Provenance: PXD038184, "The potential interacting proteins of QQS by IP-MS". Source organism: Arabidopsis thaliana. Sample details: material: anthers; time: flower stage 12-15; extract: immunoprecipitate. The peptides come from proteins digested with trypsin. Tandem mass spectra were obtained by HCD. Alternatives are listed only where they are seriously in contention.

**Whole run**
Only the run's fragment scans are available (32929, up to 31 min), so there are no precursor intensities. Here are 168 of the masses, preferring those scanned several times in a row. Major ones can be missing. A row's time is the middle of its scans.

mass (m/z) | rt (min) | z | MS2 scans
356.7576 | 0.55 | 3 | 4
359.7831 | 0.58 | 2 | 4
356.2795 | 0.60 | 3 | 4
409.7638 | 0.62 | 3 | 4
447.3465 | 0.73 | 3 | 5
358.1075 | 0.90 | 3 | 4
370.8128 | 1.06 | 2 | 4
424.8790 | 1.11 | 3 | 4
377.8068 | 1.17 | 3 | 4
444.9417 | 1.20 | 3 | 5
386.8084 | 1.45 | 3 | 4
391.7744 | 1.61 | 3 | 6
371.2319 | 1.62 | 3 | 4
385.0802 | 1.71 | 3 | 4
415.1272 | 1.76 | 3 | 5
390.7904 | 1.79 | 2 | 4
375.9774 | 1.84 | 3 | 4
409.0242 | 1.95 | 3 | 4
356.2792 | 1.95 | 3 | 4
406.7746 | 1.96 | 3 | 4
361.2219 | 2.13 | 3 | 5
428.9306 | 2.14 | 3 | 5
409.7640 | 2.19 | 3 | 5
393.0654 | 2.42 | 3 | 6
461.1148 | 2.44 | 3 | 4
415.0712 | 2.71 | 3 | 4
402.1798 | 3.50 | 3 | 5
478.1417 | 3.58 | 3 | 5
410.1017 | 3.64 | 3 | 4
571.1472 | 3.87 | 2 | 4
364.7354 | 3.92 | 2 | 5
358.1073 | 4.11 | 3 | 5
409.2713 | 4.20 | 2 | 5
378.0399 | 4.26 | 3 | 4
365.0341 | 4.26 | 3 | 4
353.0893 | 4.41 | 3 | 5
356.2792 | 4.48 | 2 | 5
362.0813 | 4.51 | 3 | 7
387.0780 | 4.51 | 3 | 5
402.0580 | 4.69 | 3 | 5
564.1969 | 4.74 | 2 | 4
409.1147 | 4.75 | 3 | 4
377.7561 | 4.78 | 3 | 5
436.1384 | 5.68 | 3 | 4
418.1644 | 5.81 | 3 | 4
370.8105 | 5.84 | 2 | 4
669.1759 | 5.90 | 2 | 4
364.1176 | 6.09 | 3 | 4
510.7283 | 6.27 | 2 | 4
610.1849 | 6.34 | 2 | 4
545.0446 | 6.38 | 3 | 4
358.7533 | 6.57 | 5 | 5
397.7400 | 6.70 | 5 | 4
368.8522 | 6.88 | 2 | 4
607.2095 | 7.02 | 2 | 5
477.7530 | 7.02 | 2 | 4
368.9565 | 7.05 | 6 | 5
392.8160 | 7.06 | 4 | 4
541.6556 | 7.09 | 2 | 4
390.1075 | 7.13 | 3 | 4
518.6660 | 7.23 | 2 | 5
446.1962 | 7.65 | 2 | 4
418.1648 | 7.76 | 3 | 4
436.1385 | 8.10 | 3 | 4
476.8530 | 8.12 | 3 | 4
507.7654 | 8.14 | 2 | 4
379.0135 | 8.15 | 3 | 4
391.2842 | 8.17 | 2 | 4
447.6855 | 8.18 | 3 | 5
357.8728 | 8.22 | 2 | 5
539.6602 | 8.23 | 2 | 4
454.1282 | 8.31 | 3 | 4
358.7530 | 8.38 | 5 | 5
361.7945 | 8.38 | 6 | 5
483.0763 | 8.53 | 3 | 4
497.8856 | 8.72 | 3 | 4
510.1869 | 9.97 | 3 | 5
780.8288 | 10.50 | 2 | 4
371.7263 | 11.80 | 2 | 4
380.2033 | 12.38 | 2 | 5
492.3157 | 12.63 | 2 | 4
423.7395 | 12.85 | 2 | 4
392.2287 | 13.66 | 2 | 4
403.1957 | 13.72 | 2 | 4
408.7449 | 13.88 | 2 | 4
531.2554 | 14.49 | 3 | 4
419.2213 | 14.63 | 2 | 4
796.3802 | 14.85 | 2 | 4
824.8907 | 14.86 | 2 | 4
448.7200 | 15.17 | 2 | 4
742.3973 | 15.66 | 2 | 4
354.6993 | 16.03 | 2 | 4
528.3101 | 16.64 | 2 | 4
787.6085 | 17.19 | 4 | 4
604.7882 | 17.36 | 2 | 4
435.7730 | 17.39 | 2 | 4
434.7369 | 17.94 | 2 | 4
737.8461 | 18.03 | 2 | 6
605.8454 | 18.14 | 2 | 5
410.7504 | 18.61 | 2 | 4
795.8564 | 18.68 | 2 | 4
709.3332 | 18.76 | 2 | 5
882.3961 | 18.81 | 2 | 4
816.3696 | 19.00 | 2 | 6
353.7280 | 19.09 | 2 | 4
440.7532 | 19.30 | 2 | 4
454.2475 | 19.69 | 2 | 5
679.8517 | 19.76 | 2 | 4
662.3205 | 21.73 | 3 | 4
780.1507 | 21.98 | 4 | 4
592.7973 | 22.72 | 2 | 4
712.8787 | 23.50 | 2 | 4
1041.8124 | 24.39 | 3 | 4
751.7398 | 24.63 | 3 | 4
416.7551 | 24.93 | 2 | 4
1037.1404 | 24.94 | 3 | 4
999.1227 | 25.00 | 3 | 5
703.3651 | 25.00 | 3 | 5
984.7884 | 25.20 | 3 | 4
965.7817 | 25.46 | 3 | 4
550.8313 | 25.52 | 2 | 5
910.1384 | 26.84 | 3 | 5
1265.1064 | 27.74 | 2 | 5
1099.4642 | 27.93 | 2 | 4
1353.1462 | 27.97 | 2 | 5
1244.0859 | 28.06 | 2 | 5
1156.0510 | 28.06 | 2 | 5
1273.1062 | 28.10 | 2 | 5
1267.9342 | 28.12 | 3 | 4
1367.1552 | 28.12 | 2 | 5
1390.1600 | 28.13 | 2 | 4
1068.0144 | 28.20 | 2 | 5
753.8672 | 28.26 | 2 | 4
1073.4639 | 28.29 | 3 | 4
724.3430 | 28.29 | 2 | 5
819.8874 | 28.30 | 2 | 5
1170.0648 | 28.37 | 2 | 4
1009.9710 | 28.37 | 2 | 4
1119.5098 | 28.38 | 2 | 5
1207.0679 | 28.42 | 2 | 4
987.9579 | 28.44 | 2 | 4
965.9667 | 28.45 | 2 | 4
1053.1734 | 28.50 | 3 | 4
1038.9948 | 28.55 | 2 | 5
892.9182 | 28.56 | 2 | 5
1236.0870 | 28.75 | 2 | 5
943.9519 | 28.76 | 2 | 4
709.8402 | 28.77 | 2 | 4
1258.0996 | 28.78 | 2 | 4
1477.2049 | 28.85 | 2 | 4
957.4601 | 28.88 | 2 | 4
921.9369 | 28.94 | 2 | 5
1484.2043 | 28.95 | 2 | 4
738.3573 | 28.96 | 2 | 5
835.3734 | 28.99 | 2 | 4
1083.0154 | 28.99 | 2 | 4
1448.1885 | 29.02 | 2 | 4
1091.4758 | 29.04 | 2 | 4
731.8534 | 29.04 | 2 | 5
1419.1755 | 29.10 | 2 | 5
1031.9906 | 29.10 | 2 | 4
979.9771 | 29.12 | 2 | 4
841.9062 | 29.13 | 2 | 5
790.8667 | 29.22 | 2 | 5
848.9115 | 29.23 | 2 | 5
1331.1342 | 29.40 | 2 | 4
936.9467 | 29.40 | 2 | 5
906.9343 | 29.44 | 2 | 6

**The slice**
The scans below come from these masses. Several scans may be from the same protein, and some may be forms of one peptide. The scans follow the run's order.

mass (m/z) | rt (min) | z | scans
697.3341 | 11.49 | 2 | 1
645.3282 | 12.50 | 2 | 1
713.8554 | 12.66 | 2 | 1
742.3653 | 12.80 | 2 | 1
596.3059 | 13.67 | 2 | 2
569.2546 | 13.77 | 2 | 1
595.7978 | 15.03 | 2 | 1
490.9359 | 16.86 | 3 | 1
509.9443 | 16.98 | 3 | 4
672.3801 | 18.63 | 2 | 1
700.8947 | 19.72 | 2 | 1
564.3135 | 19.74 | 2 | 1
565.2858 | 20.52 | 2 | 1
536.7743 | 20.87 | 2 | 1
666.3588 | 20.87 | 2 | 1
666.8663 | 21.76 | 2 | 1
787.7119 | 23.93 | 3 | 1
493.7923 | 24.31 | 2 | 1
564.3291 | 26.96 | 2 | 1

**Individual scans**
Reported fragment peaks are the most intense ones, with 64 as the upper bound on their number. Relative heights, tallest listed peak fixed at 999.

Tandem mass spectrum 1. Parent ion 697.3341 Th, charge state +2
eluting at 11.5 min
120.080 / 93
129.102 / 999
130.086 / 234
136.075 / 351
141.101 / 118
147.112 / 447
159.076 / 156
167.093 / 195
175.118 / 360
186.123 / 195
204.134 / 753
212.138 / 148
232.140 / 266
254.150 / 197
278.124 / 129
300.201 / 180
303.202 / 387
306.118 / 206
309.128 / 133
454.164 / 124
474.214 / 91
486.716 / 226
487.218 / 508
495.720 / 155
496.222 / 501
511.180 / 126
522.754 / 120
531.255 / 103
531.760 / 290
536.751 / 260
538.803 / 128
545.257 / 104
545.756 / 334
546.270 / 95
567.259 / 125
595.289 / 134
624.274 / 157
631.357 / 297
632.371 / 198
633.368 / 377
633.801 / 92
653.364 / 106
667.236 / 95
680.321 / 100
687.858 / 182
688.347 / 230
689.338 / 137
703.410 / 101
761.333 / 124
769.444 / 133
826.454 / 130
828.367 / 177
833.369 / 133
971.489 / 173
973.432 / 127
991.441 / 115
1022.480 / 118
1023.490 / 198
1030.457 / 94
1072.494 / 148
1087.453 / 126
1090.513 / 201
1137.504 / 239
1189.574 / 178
Peptide call: [Carbamidomethyl]-AKDEQAAEEFAK (prob. 0.30)
Interpreted peaks: 147.11 (y1); 1022.48 (y9); 1137.50 (y10); 624.27 (b11^2); 129.10 (y1-H2O); 130.09 (y1-NH3); 120.08 (F immonium)

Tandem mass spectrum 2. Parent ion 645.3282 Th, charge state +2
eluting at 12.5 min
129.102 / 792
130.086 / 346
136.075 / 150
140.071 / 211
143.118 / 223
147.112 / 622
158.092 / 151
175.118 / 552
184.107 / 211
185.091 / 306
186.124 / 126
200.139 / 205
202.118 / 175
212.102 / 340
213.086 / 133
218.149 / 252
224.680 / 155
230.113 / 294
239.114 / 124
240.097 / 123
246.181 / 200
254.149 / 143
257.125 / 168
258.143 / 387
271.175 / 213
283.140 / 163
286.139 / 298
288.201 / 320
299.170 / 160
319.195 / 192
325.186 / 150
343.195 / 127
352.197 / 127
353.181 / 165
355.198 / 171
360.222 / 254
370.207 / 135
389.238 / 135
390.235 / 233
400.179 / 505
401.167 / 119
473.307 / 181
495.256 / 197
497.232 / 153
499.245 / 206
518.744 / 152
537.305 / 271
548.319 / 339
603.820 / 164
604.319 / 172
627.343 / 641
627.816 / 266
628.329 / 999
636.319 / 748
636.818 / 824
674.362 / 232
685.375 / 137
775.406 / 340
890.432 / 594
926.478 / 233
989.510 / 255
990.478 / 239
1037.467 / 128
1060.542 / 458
Peptide call: QTAVDTHFATAK (prob. 0.99)
Interpreted peaks: 147.11 (y1); 218.15 (y2); 319.20 (y3); 390.24 (y4); 537.31 (y5); 674.36 (y6); 775.41 (y7); 890.43 (y8); 989.51 (y9); 495.26 (y9^2); 1060.54 (y10); 230.11 (b2); 129.10 (y1-H2O); 130.09 (y1-NH3); 200.14 (y2-H2O); 212.10 (b2-H2O); 213.09 (b2-NH3); 283.14 (b3-H2O); 497.23 (b5-H2O); 202.12 (a2); 636.32 (parent-H2O^2); 636.82 (parent-NH3^2); 286.14 (int AVD)

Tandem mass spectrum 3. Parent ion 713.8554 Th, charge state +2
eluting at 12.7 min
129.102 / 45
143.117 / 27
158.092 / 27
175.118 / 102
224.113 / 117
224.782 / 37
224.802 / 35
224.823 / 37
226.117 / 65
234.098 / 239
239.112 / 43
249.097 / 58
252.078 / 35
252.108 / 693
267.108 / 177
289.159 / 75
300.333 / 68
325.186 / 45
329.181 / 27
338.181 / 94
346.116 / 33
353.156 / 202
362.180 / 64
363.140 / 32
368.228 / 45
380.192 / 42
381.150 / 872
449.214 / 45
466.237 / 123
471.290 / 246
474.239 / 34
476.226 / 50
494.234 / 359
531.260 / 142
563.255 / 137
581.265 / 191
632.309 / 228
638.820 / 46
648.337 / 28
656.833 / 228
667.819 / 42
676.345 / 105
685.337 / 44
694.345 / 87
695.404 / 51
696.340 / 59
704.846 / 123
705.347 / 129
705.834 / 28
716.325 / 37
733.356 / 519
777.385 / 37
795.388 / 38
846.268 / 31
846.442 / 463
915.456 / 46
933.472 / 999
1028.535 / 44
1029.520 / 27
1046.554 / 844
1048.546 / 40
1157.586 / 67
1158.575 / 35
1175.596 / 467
Peptide call: GGHELSLTTGNAGGR (prob. 0.99)
Interpreted peaks: 175.12 (y1); 289.16 (y3); 474.24 (y5); 531.26 (y6); 632.31 (y7); 733.36 (y8); 846.44 (y9); 933.47 (y10); 1046.55 (y11); 1175.60 (y12); 656.83 (y13^2); 685.34 (y14^2); 252.11 (b3); 381.15 (b4); 494.23 (b5); 581.27 (b6); 694.35 (b7); 158.09 (y1-NH3); 716.33 (y8-NH3); 915.46 (y10-H2O); 1028.54 (y11-H2O); 1029.52 (y11-NH3); 1157.59 (y12-H2O); 1158.58 (y12-NH3); 234.10 (b3-H2O); 363.14 (b4-H2O); 476.23 (b5-H2O); 563.26 (b6-H2O); 676.35 (b7-H2O); 777.39 (b8-H2O); 224.11 (a3); 353.16 (a4); 466.24 (a5); 704.85 (parent-H2O^2); 239.11 (int HE-CO); 249.10 (int HE-H2O); 267.11 (int HE); 362.18 (int HEL-H2O); 380.19 (int HEL); 705.35 (parent-H2O^2 isotope)

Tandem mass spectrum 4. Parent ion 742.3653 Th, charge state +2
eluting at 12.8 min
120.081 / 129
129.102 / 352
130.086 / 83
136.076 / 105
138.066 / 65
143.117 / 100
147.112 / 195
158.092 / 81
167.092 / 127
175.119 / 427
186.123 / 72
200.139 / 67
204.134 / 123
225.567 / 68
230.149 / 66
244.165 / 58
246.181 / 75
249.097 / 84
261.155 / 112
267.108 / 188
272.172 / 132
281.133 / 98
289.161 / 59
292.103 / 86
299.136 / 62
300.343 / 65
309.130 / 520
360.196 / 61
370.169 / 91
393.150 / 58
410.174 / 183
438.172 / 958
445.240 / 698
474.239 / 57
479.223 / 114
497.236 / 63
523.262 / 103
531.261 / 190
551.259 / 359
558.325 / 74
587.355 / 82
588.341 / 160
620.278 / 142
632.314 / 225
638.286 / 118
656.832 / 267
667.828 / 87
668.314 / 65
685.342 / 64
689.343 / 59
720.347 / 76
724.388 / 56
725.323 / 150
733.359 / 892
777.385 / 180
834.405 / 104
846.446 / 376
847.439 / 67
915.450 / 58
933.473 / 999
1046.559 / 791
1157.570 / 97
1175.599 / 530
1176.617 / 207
Compared with scan 3, this peptide measures about 57.02 Da heavier. Recurring here: scan 3's y7, y8, y9, y10, y11, y12, y13^2 and y14^2. Shifted by that mass: that scan's b3 to 309.13, b4 to 438.17, b5 to 551.26, b6 to 638.29.
Peptide call: [Carbamidomethyl]-GGHELSLTTGNAGGR (prob. 0.90)
Interpreted peaks: 175.12 (y1); 289.16 (y3); 360.20 (y4); 474.24 (y5); 531.26 (y6); 632.31 (y7); 733.36 (y8); 846.45 (y9); 933.47 (y10); 1046.56 (y11); 1175.60 (y12); 656.83 (y13^2); 685.34 (y14^2); 309.13 (b3); 438.17 (b4); 551.26 (b5); 638.29 (b6); 158.09 (y1-NH3); 915.45 (y10-H2O); 1157.57 (y12-H2O); 620.28 (b6-H2O); 834.41 (b8-H2O); 281.13 (a3); 410.17 (a4); 523.26 (a5); 249.10 (int HE-H2O); 267.11 (int HE)

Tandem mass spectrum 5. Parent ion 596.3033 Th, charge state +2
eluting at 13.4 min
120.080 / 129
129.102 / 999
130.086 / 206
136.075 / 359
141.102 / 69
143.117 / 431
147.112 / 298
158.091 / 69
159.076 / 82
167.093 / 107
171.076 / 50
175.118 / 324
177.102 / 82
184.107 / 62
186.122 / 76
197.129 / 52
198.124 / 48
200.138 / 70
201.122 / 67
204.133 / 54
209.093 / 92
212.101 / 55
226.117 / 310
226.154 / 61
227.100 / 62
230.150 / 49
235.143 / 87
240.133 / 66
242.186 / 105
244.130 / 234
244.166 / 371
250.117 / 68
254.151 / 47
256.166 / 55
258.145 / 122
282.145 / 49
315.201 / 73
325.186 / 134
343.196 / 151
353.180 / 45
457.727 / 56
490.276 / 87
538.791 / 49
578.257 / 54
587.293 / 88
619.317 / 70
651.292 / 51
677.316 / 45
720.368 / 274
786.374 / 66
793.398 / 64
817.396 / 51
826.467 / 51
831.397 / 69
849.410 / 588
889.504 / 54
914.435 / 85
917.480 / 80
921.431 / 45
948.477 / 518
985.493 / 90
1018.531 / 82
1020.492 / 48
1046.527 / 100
Peptide call: DKVETEMIAR (prob. 0.99)
Interpreted peaks: 175.12 (y1); 490.28 (y4); 619.32 (y5); 720.37 (y6); 849.41 (y7); 948.48 (y8); 538.79 (y9^2); 244.13 (b2); 343.20 (b3); 158.09 (y1-NH3); 831.40 (y7-H2O); 226.12 (b2-H2O); 227.10 (b2-NH3); 325.19 (b3-H2O); 315.20 (a3); 587.29 (parent-H2O^2)

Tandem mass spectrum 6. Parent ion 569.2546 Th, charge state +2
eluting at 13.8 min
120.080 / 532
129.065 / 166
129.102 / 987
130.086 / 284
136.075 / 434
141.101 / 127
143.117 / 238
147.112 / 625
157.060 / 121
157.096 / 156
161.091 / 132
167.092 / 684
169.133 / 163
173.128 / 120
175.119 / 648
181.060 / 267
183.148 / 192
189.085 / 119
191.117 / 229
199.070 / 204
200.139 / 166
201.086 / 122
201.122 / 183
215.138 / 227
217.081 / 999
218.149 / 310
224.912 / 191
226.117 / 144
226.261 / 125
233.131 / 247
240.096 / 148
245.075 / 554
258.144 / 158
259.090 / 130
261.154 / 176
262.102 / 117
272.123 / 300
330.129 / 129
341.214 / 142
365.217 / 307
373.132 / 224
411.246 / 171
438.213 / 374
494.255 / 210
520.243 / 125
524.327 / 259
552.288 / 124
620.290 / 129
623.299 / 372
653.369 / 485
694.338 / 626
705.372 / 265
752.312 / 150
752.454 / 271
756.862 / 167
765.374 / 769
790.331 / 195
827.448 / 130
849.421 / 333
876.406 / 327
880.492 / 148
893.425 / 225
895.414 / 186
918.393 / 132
Peptide call: DEQAAEEFAK (prob. 0.99)
Interpreted peaks: 147.11 (y1); 218.15 (y2); 365.22 (y3); 494.26 (y4); 623.30 (y5); 694.34 (y6); 765.37 (y7); 893.43 (y8); 245.08 (b2); 373.13 (b3); 129.10 (y1-H2O); 130.09 (y1-NH3); 200.14 (y2-H2O); 201.12 (y2-NH3); 876.41 (y8-NH3); 438.21 (y8-H2O^2); 217.08 (a2); 272.12 (int AAE); 330.13 (int AEE); 120.08 (F immonium)
Probably co-isolated: KPLTGTTQQVEIHVR, 3+, precursor 569.66. Ions: 175.12 (y1); 411.25 (y3); 524.33 (y4); 653.37 (y5); 880.49 (y7)

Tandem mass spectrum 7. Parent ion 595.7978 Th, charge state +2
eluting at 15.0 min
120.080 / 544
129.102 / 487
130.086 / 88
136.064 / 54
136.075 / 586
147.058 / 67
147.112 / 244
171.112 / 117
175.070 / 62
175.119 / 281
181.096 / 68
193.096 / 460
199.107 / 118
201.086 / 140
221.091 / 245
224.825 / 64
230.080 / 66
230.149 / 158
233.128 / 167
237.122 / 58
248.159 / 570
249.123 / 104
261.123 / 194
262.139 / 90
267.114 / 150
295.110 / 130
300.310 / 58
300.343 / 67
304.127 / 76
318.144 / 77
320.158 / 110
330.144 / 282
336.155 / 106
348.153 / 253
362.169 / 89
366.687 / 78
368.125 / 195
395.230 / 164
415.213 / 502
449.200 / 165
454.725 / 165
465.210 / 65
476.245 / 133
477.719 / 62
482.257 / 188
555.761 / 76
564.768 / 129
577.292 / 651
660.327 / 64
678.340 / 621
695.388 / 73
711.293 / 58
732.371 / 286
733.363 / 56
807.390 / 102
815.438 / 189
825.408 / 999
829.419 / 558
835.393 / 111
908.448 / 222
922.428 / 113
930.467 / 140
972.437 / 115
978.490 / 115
Peptide call: YPTPPAVC[Propionamide]SGK (prob. 0.70)
Interpreted peaks: 147.11 (y1); 465.21 (y4); 732.37 (y7); 366.69 (y7^2); 829.42 (y8); 415.21 (y8^2); 930.47 (y9); 261.12 (b2); 362.17 (b3); 129.10 (y1-H2O); 130.09 (y1-NH3); 233.13 (a2); 136.08 (Y immonium)

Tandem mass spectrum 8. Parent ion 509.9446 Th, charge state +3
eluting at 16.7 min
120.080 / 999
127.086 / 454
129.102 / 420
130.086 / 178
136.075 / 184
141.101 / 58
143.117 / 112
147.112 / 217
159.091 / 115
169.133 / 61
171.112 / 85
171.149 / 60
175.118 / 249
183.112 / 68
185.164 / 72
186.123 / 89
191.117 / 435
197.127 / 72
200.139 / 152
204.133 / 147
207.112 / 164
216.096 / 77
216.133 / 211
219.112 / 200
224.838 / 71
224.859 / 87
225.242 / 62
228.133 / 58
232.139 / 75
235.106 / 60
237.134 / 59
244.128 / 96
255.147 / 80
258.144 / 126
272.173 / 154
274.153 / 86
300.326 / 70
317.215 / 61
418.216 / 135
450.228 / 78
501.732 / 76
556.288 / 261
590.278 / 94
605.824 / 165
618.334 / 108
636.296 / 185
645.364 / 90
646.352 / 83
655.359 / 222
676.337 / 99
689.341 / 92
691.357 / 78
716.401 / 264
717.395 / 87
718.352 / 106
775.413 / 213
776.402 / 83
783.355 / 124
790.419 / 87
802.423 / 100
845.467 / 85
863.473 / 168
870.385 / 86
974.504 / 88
Peptide call: AFVVHELKD[Carbamidomethyl]DLGK (prob. 0.35); else AFVVHELKDD[Carbamidomethyl]LGK (prob. 0.35)
Positional isomers that this scan does not fully resolve.
Interpreted peaks, assuming the first: 147.11 (y1); 204.13 (y2); 317.22 (y3); 845.47 (y7); 974.50 (y8); 556.29 (y9^2); 605.82 (y10^2); 655.36 (y11^2); 219.11 (b2); 691.36 (b12^2); 129.10 (y1-H2O); 130.09 (y1-NH3); 186.12 (y2-H2O); 646.35 (y11-H2O^2); 191.12 (a2); 120.08 (F immonium)

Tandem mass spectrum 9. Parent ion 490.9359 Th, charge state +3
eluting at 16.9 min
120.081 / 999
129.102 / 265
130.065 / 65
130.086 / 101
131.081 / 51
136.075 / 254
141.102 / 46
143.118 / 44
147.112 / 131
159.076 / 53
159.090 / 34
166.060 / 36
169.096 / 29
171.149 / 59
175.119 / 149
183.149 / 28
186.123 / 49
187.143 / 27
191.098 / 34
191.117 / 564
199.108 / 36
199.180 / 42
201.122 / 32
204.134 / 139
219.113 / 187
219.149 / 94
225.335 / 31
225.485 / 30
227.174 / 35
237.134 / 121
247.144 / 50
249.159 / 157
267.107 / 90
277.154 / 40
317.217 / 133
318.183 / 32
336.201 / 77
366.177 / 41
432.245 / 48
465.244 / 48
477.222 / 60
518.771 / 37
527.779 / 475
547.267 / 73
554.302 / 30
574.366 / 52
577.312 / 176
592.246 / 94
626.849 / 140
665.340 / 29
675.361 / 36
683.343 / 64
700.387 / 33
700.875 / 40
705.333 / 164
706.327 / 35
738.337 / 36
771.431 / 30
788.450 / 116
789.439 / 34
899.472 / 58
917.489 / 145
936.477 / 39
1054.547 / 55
Peptide call: AFVVHELKDDLGK (prob. 0.99)
Interpreted peaks: 147.11 (y1); 204.13 (y2); 317.22 (y3); 432.25 (y4); 547.27 (y5); 675.36 (y6); 788.45 (y7); 917.49 (y8); 1054.55 (y9); 527.78 (y9^2); 577.31 (y10^2); 626.85 (y11^2); 700.39 (y12^2); 219.11 (b2); 318.18 (b3); 554.30 (b5); 683.34 (b6); 129.10 (y1-H2O); 130.09 (y1-NH3); 186.12 (y2-H2O); 771.43 (y7-NH3); 899.47 (y8-H2O); 518.77 (y9-H2O^2); 665.34 (b6-H2O); 191.12 (a2); 219.15 (int FV-CO); 237.13 (int VH); 247.14 (int FV); 267.11 (int HE); 336.20 (int VVH); 366.18 (int VHE); 465.24 (int VVHE); 120.08 (F immonium)

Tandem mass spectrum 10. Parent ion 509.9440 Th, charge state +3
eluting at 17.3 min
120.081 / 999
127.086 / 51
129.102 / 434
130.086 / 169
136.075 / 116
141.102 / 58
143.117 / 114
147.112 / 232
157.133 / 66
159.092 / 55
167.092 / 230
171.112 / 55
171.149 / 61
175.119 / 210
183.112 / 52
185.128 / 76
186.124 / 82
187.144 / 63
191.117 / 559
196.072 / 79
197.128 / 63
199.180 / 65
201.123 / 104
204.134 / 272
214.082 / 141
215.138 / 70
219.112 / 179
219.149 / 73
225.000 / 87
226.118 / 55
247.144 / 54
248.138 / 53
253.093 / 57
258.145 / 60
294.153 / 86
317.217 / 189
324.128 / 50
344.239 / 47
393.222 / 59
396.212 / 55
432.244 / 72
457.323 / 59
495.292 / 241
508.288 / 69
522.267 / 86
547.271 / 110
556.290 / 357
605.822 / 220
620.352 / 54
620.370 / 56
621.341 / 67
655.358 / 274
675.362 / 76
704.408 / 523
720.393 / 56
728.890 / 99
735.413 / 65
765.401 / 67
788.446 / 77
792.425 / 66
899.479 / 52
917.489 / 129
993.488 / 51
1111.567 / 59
Relative to scan 9, this peptide measures about 57.02 Da heavier. The peaks in common include that scan's y1, y2, y3, y4, y5, y6, y7 and y8. Shifted by that mass, divided by the ion's charge: scan 9's y9 to 1111.57, y9^2 to 556.29, y10^2 to 605.82, y11^2 to 655.36, y12^2 to 728.89.
Peptide call: AFVVH[Carbamidomethyl]ELKDDLGK (prob. 0.90)
Interpreted peaks: 147.11 (y1); 204.13 (y2); 317.22 (y3); 432.24 (y4); 547.27 (y5); 675.36 (y6); 788.45 (y7); 917.49 (y8); 1111.57 (y9); 556.29 (y9^2); 605.82 (y10^2); 655.36 (y11^2); 728.89 (y12^2); 219.11 (b2); 129.10 (y1-H2O); 130.09 (y1-NH3); 186.12 (y2-H2O); 899.48 (y8-H2O); 191.12 (a2); 143.12 (int LG-CO); 171.11 (int LG); 219.15 (int FV-CO); 247.14 (int FV); 294.15 (int VH[Carbamidomethyl]); 324.13 (int H[Carbamidomethyl]E); 393.22 (int VVH[Carbamidomethyl]); 522.27 (int VVH[Carbamidomethyl]E); 120.08 (F immonium)

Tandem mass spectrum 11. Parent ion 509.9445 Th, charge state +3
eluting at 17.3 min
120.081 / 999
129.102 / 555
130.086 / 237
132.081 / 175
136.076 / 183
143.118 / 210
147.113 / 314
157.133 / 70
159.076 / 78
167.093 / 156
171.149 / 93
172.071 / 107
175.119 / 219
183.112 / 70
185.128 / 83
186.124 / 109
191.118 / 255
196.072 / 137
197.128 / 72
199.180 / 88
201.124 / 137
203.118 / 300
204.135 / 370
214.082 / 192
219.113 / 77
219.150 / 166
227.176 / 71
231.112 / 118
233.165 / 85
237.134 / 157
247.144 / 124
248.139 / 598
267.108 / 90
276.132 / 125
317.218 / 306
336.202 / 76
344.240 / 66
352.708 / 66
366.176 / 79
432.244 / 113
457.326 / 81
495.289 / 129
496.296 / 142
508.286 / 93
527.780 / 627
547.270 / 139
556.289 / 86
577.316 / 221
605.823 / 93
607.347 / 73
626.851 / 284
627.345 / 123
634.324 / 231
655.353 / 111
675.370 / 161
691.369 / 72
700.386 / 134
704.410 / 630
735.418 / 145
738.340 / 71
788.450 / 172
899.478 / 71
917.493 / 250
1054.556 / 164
The same precursor as scan 10 and at about the same time. A modification may sit on another residue here, which would move the fragments between the two sites. Recurring here: that scan's y1, y2, y3, y4, y5, y6, y7 and y8.
Peptide call: [Carbamidomethyl]-AFVVHELKDDLGK (prob. 0.85)
Interpreted peaks: 147.11 (y1); 204.14 (y2); 317.22 (y3); 432.24 (y4); 547.27 (y5); 675.37 (y6); 788.45 (y7); 917.49 (y8); 1054.56 (y9); 527.78 (y9^2); 577.32 (y10^2); 626.85 (y11^2); 700.39 (y12^2); 276.13 (b2); 691.37 (b12^2); 129.10 (y1-H2O); 130.09 (y1-NH3); 186.12 (y2-H2O); 899.48 (y8-H2O); 248.14 (a2); 219.15 (int FV-CO); 237.13 (int VH); 247.14 (int FV); 267.11 (int HE); 336.20 (int VVH); 366.18 (int VHE); 508.29 (int HELK); 120.08 (F immonium)

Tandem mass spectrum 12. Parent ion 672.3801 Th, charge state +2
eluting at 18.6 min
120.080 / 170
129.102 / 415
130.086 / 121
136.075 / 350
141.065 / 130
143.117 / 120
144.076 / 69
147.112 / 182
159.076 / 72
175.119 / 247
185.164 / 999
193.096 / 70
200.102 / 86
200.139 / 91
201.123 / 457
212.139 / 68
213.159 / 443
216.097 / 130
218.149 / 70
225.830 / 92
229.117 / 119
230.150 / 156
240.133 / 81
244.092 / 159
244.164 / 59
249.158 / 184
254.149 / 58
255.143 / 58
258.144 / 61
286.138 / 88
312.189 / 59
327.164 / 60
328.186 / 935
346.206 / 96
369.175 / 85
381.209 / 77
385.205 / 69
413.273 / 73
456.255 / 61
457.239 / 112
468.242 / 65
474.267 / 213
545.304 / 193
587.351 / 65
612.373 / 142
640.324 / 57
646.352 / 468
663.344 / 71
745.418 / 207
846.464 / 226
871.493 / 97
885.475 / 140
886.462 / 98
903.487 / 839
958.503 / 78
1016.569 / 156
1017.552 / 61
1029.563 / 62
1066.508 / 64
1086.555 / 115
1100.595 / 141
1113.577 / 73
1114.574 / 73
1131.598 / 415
Peptide call: LVDIGTVTAQQAK (prob. 0.99)
Interpreted peaks: 147.11 (y1); 218.15 (y2); 346.21 (y3); 474.27 (y4); 545.30 (y5); 646.35 (y6); 745.42 (y7); 846.46 (y8); 903.49 (y9); 1016.57 (y10); 1131.60 (y11); 213.16 (b2); 328.19 (b3); 129.10 (y1-H2O); 130.09 (y1-NH3); 200.14 (y2-H2O); 201.12 (y2-NH3); 456.26 (y4-H2O); 457.24 (y4-NH3); 885.48 (y9-H2O); 886.46 (y9-NH3); 1113.58 (y11-H2O); 1114.57 (y11-NH3); 185.16 (a2); 141.07 (int GT-H2O); 159.08 (int GT); 200.10 (int AQ); 229.12 (int DI); 240.13 (int GTV-H2O); 258.14 (int GTV); 286.14 (int DIG); 385.21 (int VDIG)

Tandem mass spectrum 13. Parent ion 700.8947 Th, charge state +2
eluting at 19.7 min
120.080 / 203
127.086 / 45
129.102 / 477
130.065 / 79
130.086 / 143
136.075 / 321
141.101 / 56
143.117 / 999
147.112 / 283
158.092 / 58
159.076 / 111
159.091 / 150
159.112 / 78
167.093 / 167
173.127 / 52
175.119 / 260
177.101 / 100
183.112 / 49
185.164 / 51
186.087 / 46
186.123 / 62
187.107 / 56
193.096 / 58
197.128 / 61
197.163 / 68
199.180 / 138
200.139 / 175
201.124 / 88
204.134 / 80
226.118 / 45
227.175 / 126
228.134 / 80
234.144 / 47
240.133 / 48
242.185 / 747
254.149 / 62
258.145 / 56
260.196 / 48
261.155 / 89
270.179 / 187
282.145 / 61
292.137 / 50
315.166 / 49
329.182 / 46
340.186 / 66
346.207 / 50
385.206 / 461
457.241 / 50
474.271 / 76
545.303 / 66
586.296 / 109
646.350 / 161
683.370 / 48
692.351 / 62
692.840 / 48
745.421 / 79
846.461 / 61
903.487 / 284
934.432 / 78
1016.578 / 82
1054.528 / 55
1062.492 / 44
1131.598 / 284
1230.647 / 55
Against scan 12, this peptide measures about 57.03 Da heavier. Shared peaks include scan 12's y4, y5, y6, y7, y8, y9, y10 and y11. Moved by the same mass: that scan's b3 to 385.21.
Peptide call: [Carbamidomethyl]-LVDIGTVTAQQAK (prob. 0.70)
Interpreted peaks: 147.11 (y1); 346.21 (y3); 474.27 (y4); 545.30 (y5); 646.35 (y6); 745.42 (y7); 846.46 (y8); 903.49 (y9); 1016.58 (y10); 1131.60 (y11); 270.18 (b2); 385.21 (b3); 129.10 (y1-H2O); 130.09 (y1-NH3); 200.14 (y2-H2O); 201.12 (y2-NH3); 329.18 (y3-NH3); 457.24 (y4-NH3); 315.17 (y6-NH3^2); 143.12 (a1); 242.19 (a2); 159.08 (int GT); 240.13 (int GTV-H2O); 258.15 (int GTV)

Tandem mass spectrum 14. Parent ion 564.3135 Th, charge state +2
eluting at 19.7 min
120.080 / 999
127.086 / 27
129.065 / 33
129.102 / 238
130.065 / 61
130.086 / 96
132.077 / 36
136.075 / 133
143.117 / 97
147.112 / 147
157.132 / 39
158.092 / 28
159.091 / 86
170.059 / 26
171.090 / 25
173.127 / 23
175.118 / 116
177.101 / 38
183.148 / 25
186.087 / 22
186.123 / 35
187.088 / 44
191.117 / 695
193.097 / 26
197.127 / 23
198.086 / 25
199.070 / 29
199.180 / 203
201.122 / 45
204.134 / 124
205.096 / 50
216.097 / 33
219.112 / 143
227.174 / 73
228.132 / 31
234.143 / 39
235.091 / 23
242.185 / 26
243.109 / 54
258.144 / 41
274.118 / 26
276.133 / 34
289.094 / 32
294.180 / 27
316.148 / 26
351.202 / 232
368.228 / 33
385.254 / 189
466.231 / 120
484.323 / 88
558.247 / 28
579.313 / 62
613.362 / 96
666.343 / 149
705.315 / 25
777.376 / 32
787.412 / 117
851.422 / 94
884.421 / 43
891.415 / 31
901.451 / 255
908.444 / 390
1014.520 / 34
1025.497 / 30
Peptide call: LLNC[Propionamide]EVPLR (prob. 0.90)
Interpreted peaks: 175.12 (y1); 385.25 (y3); 484.32 (y4); 613.36 (y5); 787.41 (y6); 901.45 (y7); 1014.52 (y8); 227.17 (b2); 158.09 (y1-NH3); 368.23 (y3-NH3); 884.42 (y7-NH3); 199.18 (a2)

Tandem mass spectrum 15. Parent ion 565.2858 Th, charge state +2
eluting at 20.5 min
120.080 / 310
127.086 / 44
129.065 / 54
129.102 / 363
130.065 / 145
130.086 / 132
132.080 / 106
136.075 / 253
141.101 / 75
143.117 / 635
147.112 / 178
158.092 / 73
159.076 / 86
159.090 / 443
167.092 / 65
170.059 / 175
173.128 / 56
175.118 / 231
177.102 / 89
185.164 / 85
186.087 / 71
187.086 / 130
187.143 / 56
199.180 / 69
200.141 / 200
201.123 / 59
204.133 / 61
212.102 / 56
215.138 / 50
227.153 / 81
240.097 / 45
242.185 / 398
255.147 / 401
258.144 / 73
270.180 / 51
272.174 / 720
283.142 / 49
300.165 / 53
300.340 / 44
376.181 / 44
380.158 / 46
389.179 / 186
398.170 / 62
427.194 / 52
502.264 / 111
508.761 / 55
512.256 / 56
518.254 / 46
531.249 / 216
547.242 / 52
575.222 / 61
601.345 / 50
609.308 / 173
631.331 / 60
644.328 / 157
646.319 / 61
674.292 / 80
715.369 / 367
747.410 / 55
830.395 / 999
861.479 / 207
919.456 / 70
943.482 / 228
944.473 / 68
Peptide call: WIDALSD[Carbamidomethyl]PR (prob. 0.75)
Interpreted peaks: 175.12 (y1); 272.17 (y2); 531.25 (y4); 644.33 (y5); 715.37 (y6); 830.40 (y7); 943.48 (y8); 300.17 (b2); 158.09 (y1-NH3); 255.15 (y2-NH3); 427.19 (y3-NH3); 173.13 (int LS-CO); 201.12 (int LS); 159.09 (W immonium)

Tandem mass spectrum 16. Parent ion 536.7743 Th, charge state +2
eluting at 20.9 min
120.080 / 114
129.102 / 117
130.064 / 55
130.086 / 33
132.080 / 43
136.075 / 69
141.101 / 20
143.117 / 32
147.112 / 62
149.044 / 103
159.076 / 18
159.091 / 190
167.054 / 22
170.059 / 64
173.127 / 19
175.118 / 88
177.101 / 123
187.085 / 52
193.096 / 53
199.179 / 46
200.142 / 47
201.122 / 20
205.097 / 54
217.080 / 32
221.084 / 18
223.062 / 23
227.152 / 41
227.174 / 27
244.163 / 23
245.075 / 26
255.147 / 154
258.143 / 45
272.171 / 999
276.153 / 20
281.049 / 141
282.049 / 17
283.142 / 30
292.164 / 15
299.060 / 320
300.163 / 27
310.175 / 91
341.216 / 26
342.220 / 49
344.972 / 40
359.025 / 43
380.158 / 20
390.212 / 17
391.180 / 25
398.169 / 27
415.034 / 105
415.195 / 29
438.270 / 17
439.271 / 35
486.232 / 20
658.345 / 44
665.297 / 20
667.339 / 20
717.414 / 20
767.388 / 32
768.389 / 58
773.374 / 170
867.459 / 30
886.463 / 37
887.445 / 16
Peptide call: WIDALSDPR (prob. 0.99)
Interpreted peaks: 175.12 (y1); 272.17 (y2); 658.35 (y6); 773.37 (y7); 886.46 (y8); 415.20 (b3); 486.23 (b4); 255.15 (y2-NH3); 159.09 (W immonium)

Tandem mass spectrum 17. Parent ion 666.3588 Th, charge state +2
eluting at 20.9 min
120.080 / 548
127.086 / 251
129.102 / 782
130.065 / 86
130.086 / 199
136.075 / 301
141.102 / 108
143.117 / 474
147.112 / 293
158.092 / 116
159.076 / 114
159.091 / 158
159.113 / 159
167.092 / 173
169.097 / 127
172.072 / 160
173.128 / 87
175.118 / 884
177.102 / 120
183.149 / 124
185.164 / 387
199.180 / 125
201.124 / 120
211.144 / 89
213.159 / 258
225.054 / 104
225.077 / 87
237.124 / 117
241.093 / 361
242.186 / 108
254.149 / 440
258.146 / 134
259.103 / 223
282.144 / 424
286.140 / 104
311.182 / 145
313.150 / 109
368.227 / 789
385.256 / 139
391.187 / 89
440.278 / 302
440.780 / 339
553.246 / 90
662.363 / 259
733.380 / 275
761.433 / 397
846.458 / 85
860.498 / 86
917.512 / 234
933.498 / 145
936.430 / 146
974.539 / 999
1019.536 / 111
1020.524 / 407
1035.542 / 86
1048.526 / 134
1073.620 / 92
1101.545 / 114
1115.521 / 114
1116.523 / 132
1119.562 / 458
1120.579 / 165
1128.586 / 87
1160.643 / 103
Peptide call: GNSVGGVVTC[Propionamide]IVR (prob. 0.70)
Interpreted peaks: 175.12 (y1); 662.36 (y5); 761.43 (y6); 860.50 (y7); 917.51 (y8); 974.54 (y9); 1073.62 (y10); 1160.64 (y11); 172.07 (b2); 259.10 (b3); 158.09 (y1-NH3); 241.09 (b3-H2O)

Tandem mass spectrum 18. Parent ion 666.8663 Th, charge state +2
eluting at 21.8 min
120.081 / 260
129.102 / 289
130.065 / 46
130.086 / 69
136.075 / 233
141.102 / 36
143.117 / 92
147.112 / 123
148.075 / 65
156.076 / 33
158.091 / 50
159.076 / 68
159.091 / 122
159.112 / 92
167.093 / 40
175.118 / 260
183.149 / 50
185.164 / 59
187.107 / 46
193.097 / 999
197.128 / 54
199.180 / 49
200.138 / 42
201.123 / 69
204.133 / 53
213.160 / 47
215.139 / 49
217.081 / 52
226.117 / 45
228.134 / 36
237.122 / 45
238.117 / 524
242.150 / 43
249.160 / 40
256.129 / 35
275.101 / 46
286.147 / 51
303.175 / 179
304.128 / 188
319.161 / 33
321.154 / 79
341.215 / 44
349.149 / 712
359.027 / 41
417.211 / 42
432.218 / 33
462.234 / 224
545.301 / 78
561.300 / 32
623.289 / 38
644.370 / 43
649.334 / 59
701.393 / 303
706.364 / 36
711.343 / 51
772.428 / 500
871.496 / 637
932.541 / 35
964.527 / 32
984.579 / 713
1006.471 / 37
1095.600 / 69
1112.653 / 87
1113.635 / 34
Peptide call: [Carbamidomethyl]-YQIVAGVIEQR (prob. 0.75)
Interpreted peaks: 175.12 (y1); 303.18 (y2); 432.22 (y3); 545.30 (y4); 644.37 (y5); 701.39 (y6); 772.43 (y7); 871.50 (y8); 984.58 (y9); 349.15 (b2); 462.23 (b3); 561.30 (b4); 158.09 (y1-NH3); 286.15 (y2-NH3); 193.10 (a1); 321.15 (a2); 185.16 (int IV-CO); 213.16 (int IV); 228.13 (int VAG); 242.15 (int QI); 341.22 (int QIV); 136.08 (Y immonium)

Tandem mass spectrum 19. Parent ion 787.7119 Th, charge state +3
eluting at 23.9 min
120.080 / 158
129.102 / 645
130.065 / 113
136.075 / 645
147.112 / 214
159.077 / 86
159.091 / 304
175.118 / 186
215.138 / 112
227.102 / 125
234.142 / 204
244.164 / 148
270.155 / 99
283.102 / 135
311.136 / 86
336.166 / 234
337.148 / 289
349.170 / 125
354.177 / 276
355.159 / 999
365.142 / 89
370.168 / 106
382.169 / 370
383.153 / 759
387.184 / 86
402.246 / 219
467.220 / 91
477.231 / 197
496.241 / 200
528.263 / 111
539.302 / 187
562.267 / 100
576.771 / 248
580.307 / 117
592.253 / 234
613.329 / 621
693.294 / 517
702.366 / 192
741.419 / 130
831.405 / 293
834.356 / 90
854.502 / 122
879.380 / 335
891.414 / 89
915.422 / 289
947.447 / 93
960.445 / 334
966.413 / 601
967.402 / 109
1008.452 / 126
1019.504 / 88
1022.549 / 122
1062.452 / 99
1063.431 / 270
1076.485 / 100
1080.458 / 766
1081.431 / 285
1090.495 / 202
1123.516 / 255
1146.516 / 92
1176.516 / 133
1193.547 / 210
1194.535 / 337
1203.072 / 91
Peptide call: ELSHLLADASEAYEEYHGAVR at M+1 (prob. 0.99)
Interpreted peaks: 175.12 (y1); 402.25 (y4); 539.30 (y5); 270.16 (y5^2); 702.37 (y6); 831.41 (y7); 960.45 (y8); 1123.52 (y9); 562.27 (y9^2); 1194.54 (y10); 834.36 (y15^2); 947.45 (y17^2); 467.22 (b4); 580.31 (b5); 1008.45 (b18^2); 1019.50 (b10-H2O); 215.14 (a2); 136.08 (Y immonium)

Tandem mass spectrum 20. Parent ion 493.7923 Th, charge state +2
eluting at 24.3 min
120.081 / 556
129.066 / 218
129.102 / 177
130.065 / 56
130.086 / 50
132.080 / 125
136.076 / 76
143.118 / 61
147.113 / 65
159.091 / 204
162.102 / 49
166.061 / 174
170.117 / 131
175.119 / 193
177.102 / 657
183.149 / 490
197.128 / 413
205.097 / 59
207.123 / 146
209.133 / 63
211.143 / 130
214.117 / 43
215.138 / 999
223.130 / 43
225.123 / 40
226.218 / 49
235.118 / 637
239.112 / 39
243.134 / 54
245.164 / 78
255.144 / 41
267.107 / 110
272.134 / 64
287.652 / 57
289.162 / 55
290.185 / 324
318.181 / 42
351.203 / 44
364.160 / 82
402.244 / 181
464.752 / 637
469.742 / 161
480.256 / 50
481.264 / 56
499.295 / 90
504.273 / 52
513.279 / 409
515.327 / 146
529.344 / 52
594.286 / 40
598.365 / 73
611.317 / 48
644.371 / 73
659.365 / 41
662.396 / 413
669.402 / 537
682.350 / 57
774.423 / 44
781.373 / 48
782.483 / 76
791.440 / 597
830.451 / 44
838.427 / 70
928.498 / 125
Peptide call: [Carbamidomethyl]-FIAVGLGPR (prob. 0.70)
Interpreted peaks: 175.12 (y1); 499.30 (y5); 598.37 (y6); 669.40 (y7); 782.48 (y8); 205.10 (b1); 318.18 (b2); 255.14 (y2-NH3); 177.10 (a1); 290.19 (a2); 120.08 (F immonium)

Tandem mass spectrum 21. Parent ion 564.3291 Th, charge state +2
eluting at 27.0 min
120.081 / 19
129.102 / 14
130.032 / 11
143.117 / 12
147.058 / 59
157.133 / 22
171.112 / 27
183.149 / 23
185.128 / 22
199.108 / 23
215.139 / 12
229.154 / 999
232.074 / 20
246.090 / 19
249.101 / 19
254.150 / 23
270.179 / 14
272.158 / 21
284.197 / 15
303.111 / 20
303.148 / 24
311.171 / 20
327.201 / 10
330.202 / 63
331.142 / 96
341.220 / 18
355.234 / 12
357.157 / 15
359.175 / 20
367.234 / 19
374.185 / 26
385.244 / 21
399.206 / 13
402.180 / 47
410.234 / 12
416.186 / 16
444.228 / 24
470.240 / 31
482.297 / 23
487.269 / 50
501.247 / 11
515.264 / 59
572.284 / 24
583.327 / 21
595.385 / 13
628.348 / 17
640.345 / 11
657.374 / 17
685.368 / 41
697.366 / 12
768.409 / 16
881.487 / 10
Peptide call: LAC[Propionamide]GVIGLTPL (prob. 0.90)
Interpreted peaks: 229.15 (y2); 330.20 (y3); 185.13 (b2); 359.18 (b3); 515.26 (b5); 628.35 (b6); 685.37 (b7); 482.30 (y5-H2O); 595.39 (y6-H2O); 881.49 (b9-H2O); 157.13 (a2); 487.27 (a5); 657.37 (a7); 143.12 (int IG-CO); 171.11 (int IG); 199.11 (int TP); 215.14 (int LT); 232.07 (int C[Propionamide]G); 246.09 (int AC[Propionamide]); 254.15 (int GLT-H2O); 270.18 (int GVI); 272.16 (int GLT); 284.20 (int IGL); 303.11 (int AC[Propionamide]G); 327.20 (int GVIG); 331.14 (int C[Propionamide]GV); 385.24 (int IGLT); 402.18 (int AC[Propionamide]GV); 444.23 (int C[Propionamide]GVI)

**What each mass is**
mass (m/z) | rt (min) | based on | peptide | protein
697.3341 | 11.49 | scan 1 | [Carbamidomethyl]-AKDEQAAEEFAK (only a guess) | TSA1, if the peptide is right
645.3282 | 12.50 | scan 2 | QTAVDTHFATAK | TSA1
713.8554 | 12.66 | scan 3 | GGHELSLTTGNAGGR | CSD2
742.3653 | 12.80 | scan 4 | [Carbamidomethyl]-GGHELSLTTGNAGGR | CSD2
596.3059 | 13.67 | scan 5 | DKVETEMIAR | EMB1144
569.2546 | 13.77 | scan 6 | DEQAAEEFAK | TSA1
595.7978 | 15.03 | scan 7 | YPTPPAVC[Propionamide]SGK (uncertain) | CAT2, if the peptide is right
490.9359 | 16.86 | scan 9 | AFVVHELKDDLGK | CSD2
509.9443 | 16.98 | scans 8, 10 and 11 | AFVVH[Carbamidomethyl]ELKDDLGK | CSD2
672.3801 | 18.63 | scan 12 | LVDIGTVTAQQAK | NAD7
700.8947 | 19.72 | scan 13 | [Carbamidomethyl]-LVDIGTVTAQQAK (uncertain) | NAD7, if the peptide is right
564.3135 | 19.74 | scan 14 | LLNC[Propionamide]EVPLR | NAD7
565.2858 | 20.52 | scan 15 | WIDALSD[Carbamidomethyl]PR (uncertain) | CAT2, if the peptide is right
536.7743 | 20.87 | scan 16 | WIDALSDPR | CAT2
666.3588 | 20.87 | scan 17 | GNSVGGVVTC[Propionamide]IVR (uncertain) | EMB1144, if the peptide is right
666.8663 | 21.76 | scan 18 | [Carbamidomethyl]-YQIVAGVIEQR (uncertain) | RER4, if the peptide is right
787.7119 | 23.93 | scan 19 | ELSHLLADASEAYEEYHGAVR at M+1 | TSA1
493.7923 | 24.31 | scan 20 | [Carbamidomethyl]-FIAVGLGPR (uncertain) | TL29, if the peptide is right
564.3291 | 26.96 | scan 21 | LAC[Propionamide]GVIGLTPL | CSD2

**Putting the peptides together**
- Scans 2, 6 and 19: 3 peptides of TSK-associating protein 1 (TSA1, F4ICX9). These scans cover residues 658-669, 709-729 and 733-742 of its 759 residues. Scan 1 may belong here too.
- Scans 3, 4, 9, 10, 11 and 21: 3 peptides of Superoxide dismutase [Cu-Zn] 2, chloroplastic (CSD2, O78310). These scans cover residues 178-216 of its 216 residues. Scan 8 may belong here too.
- Scans 12 and 14: 2 peptides of NADH dehydrogenase [ubiquinone] iron-sulfur protein 2 (NAD7, P93306). These scans cover residues 89-97 and 203-215 of its 394 residues. Scan 13 may belong here too.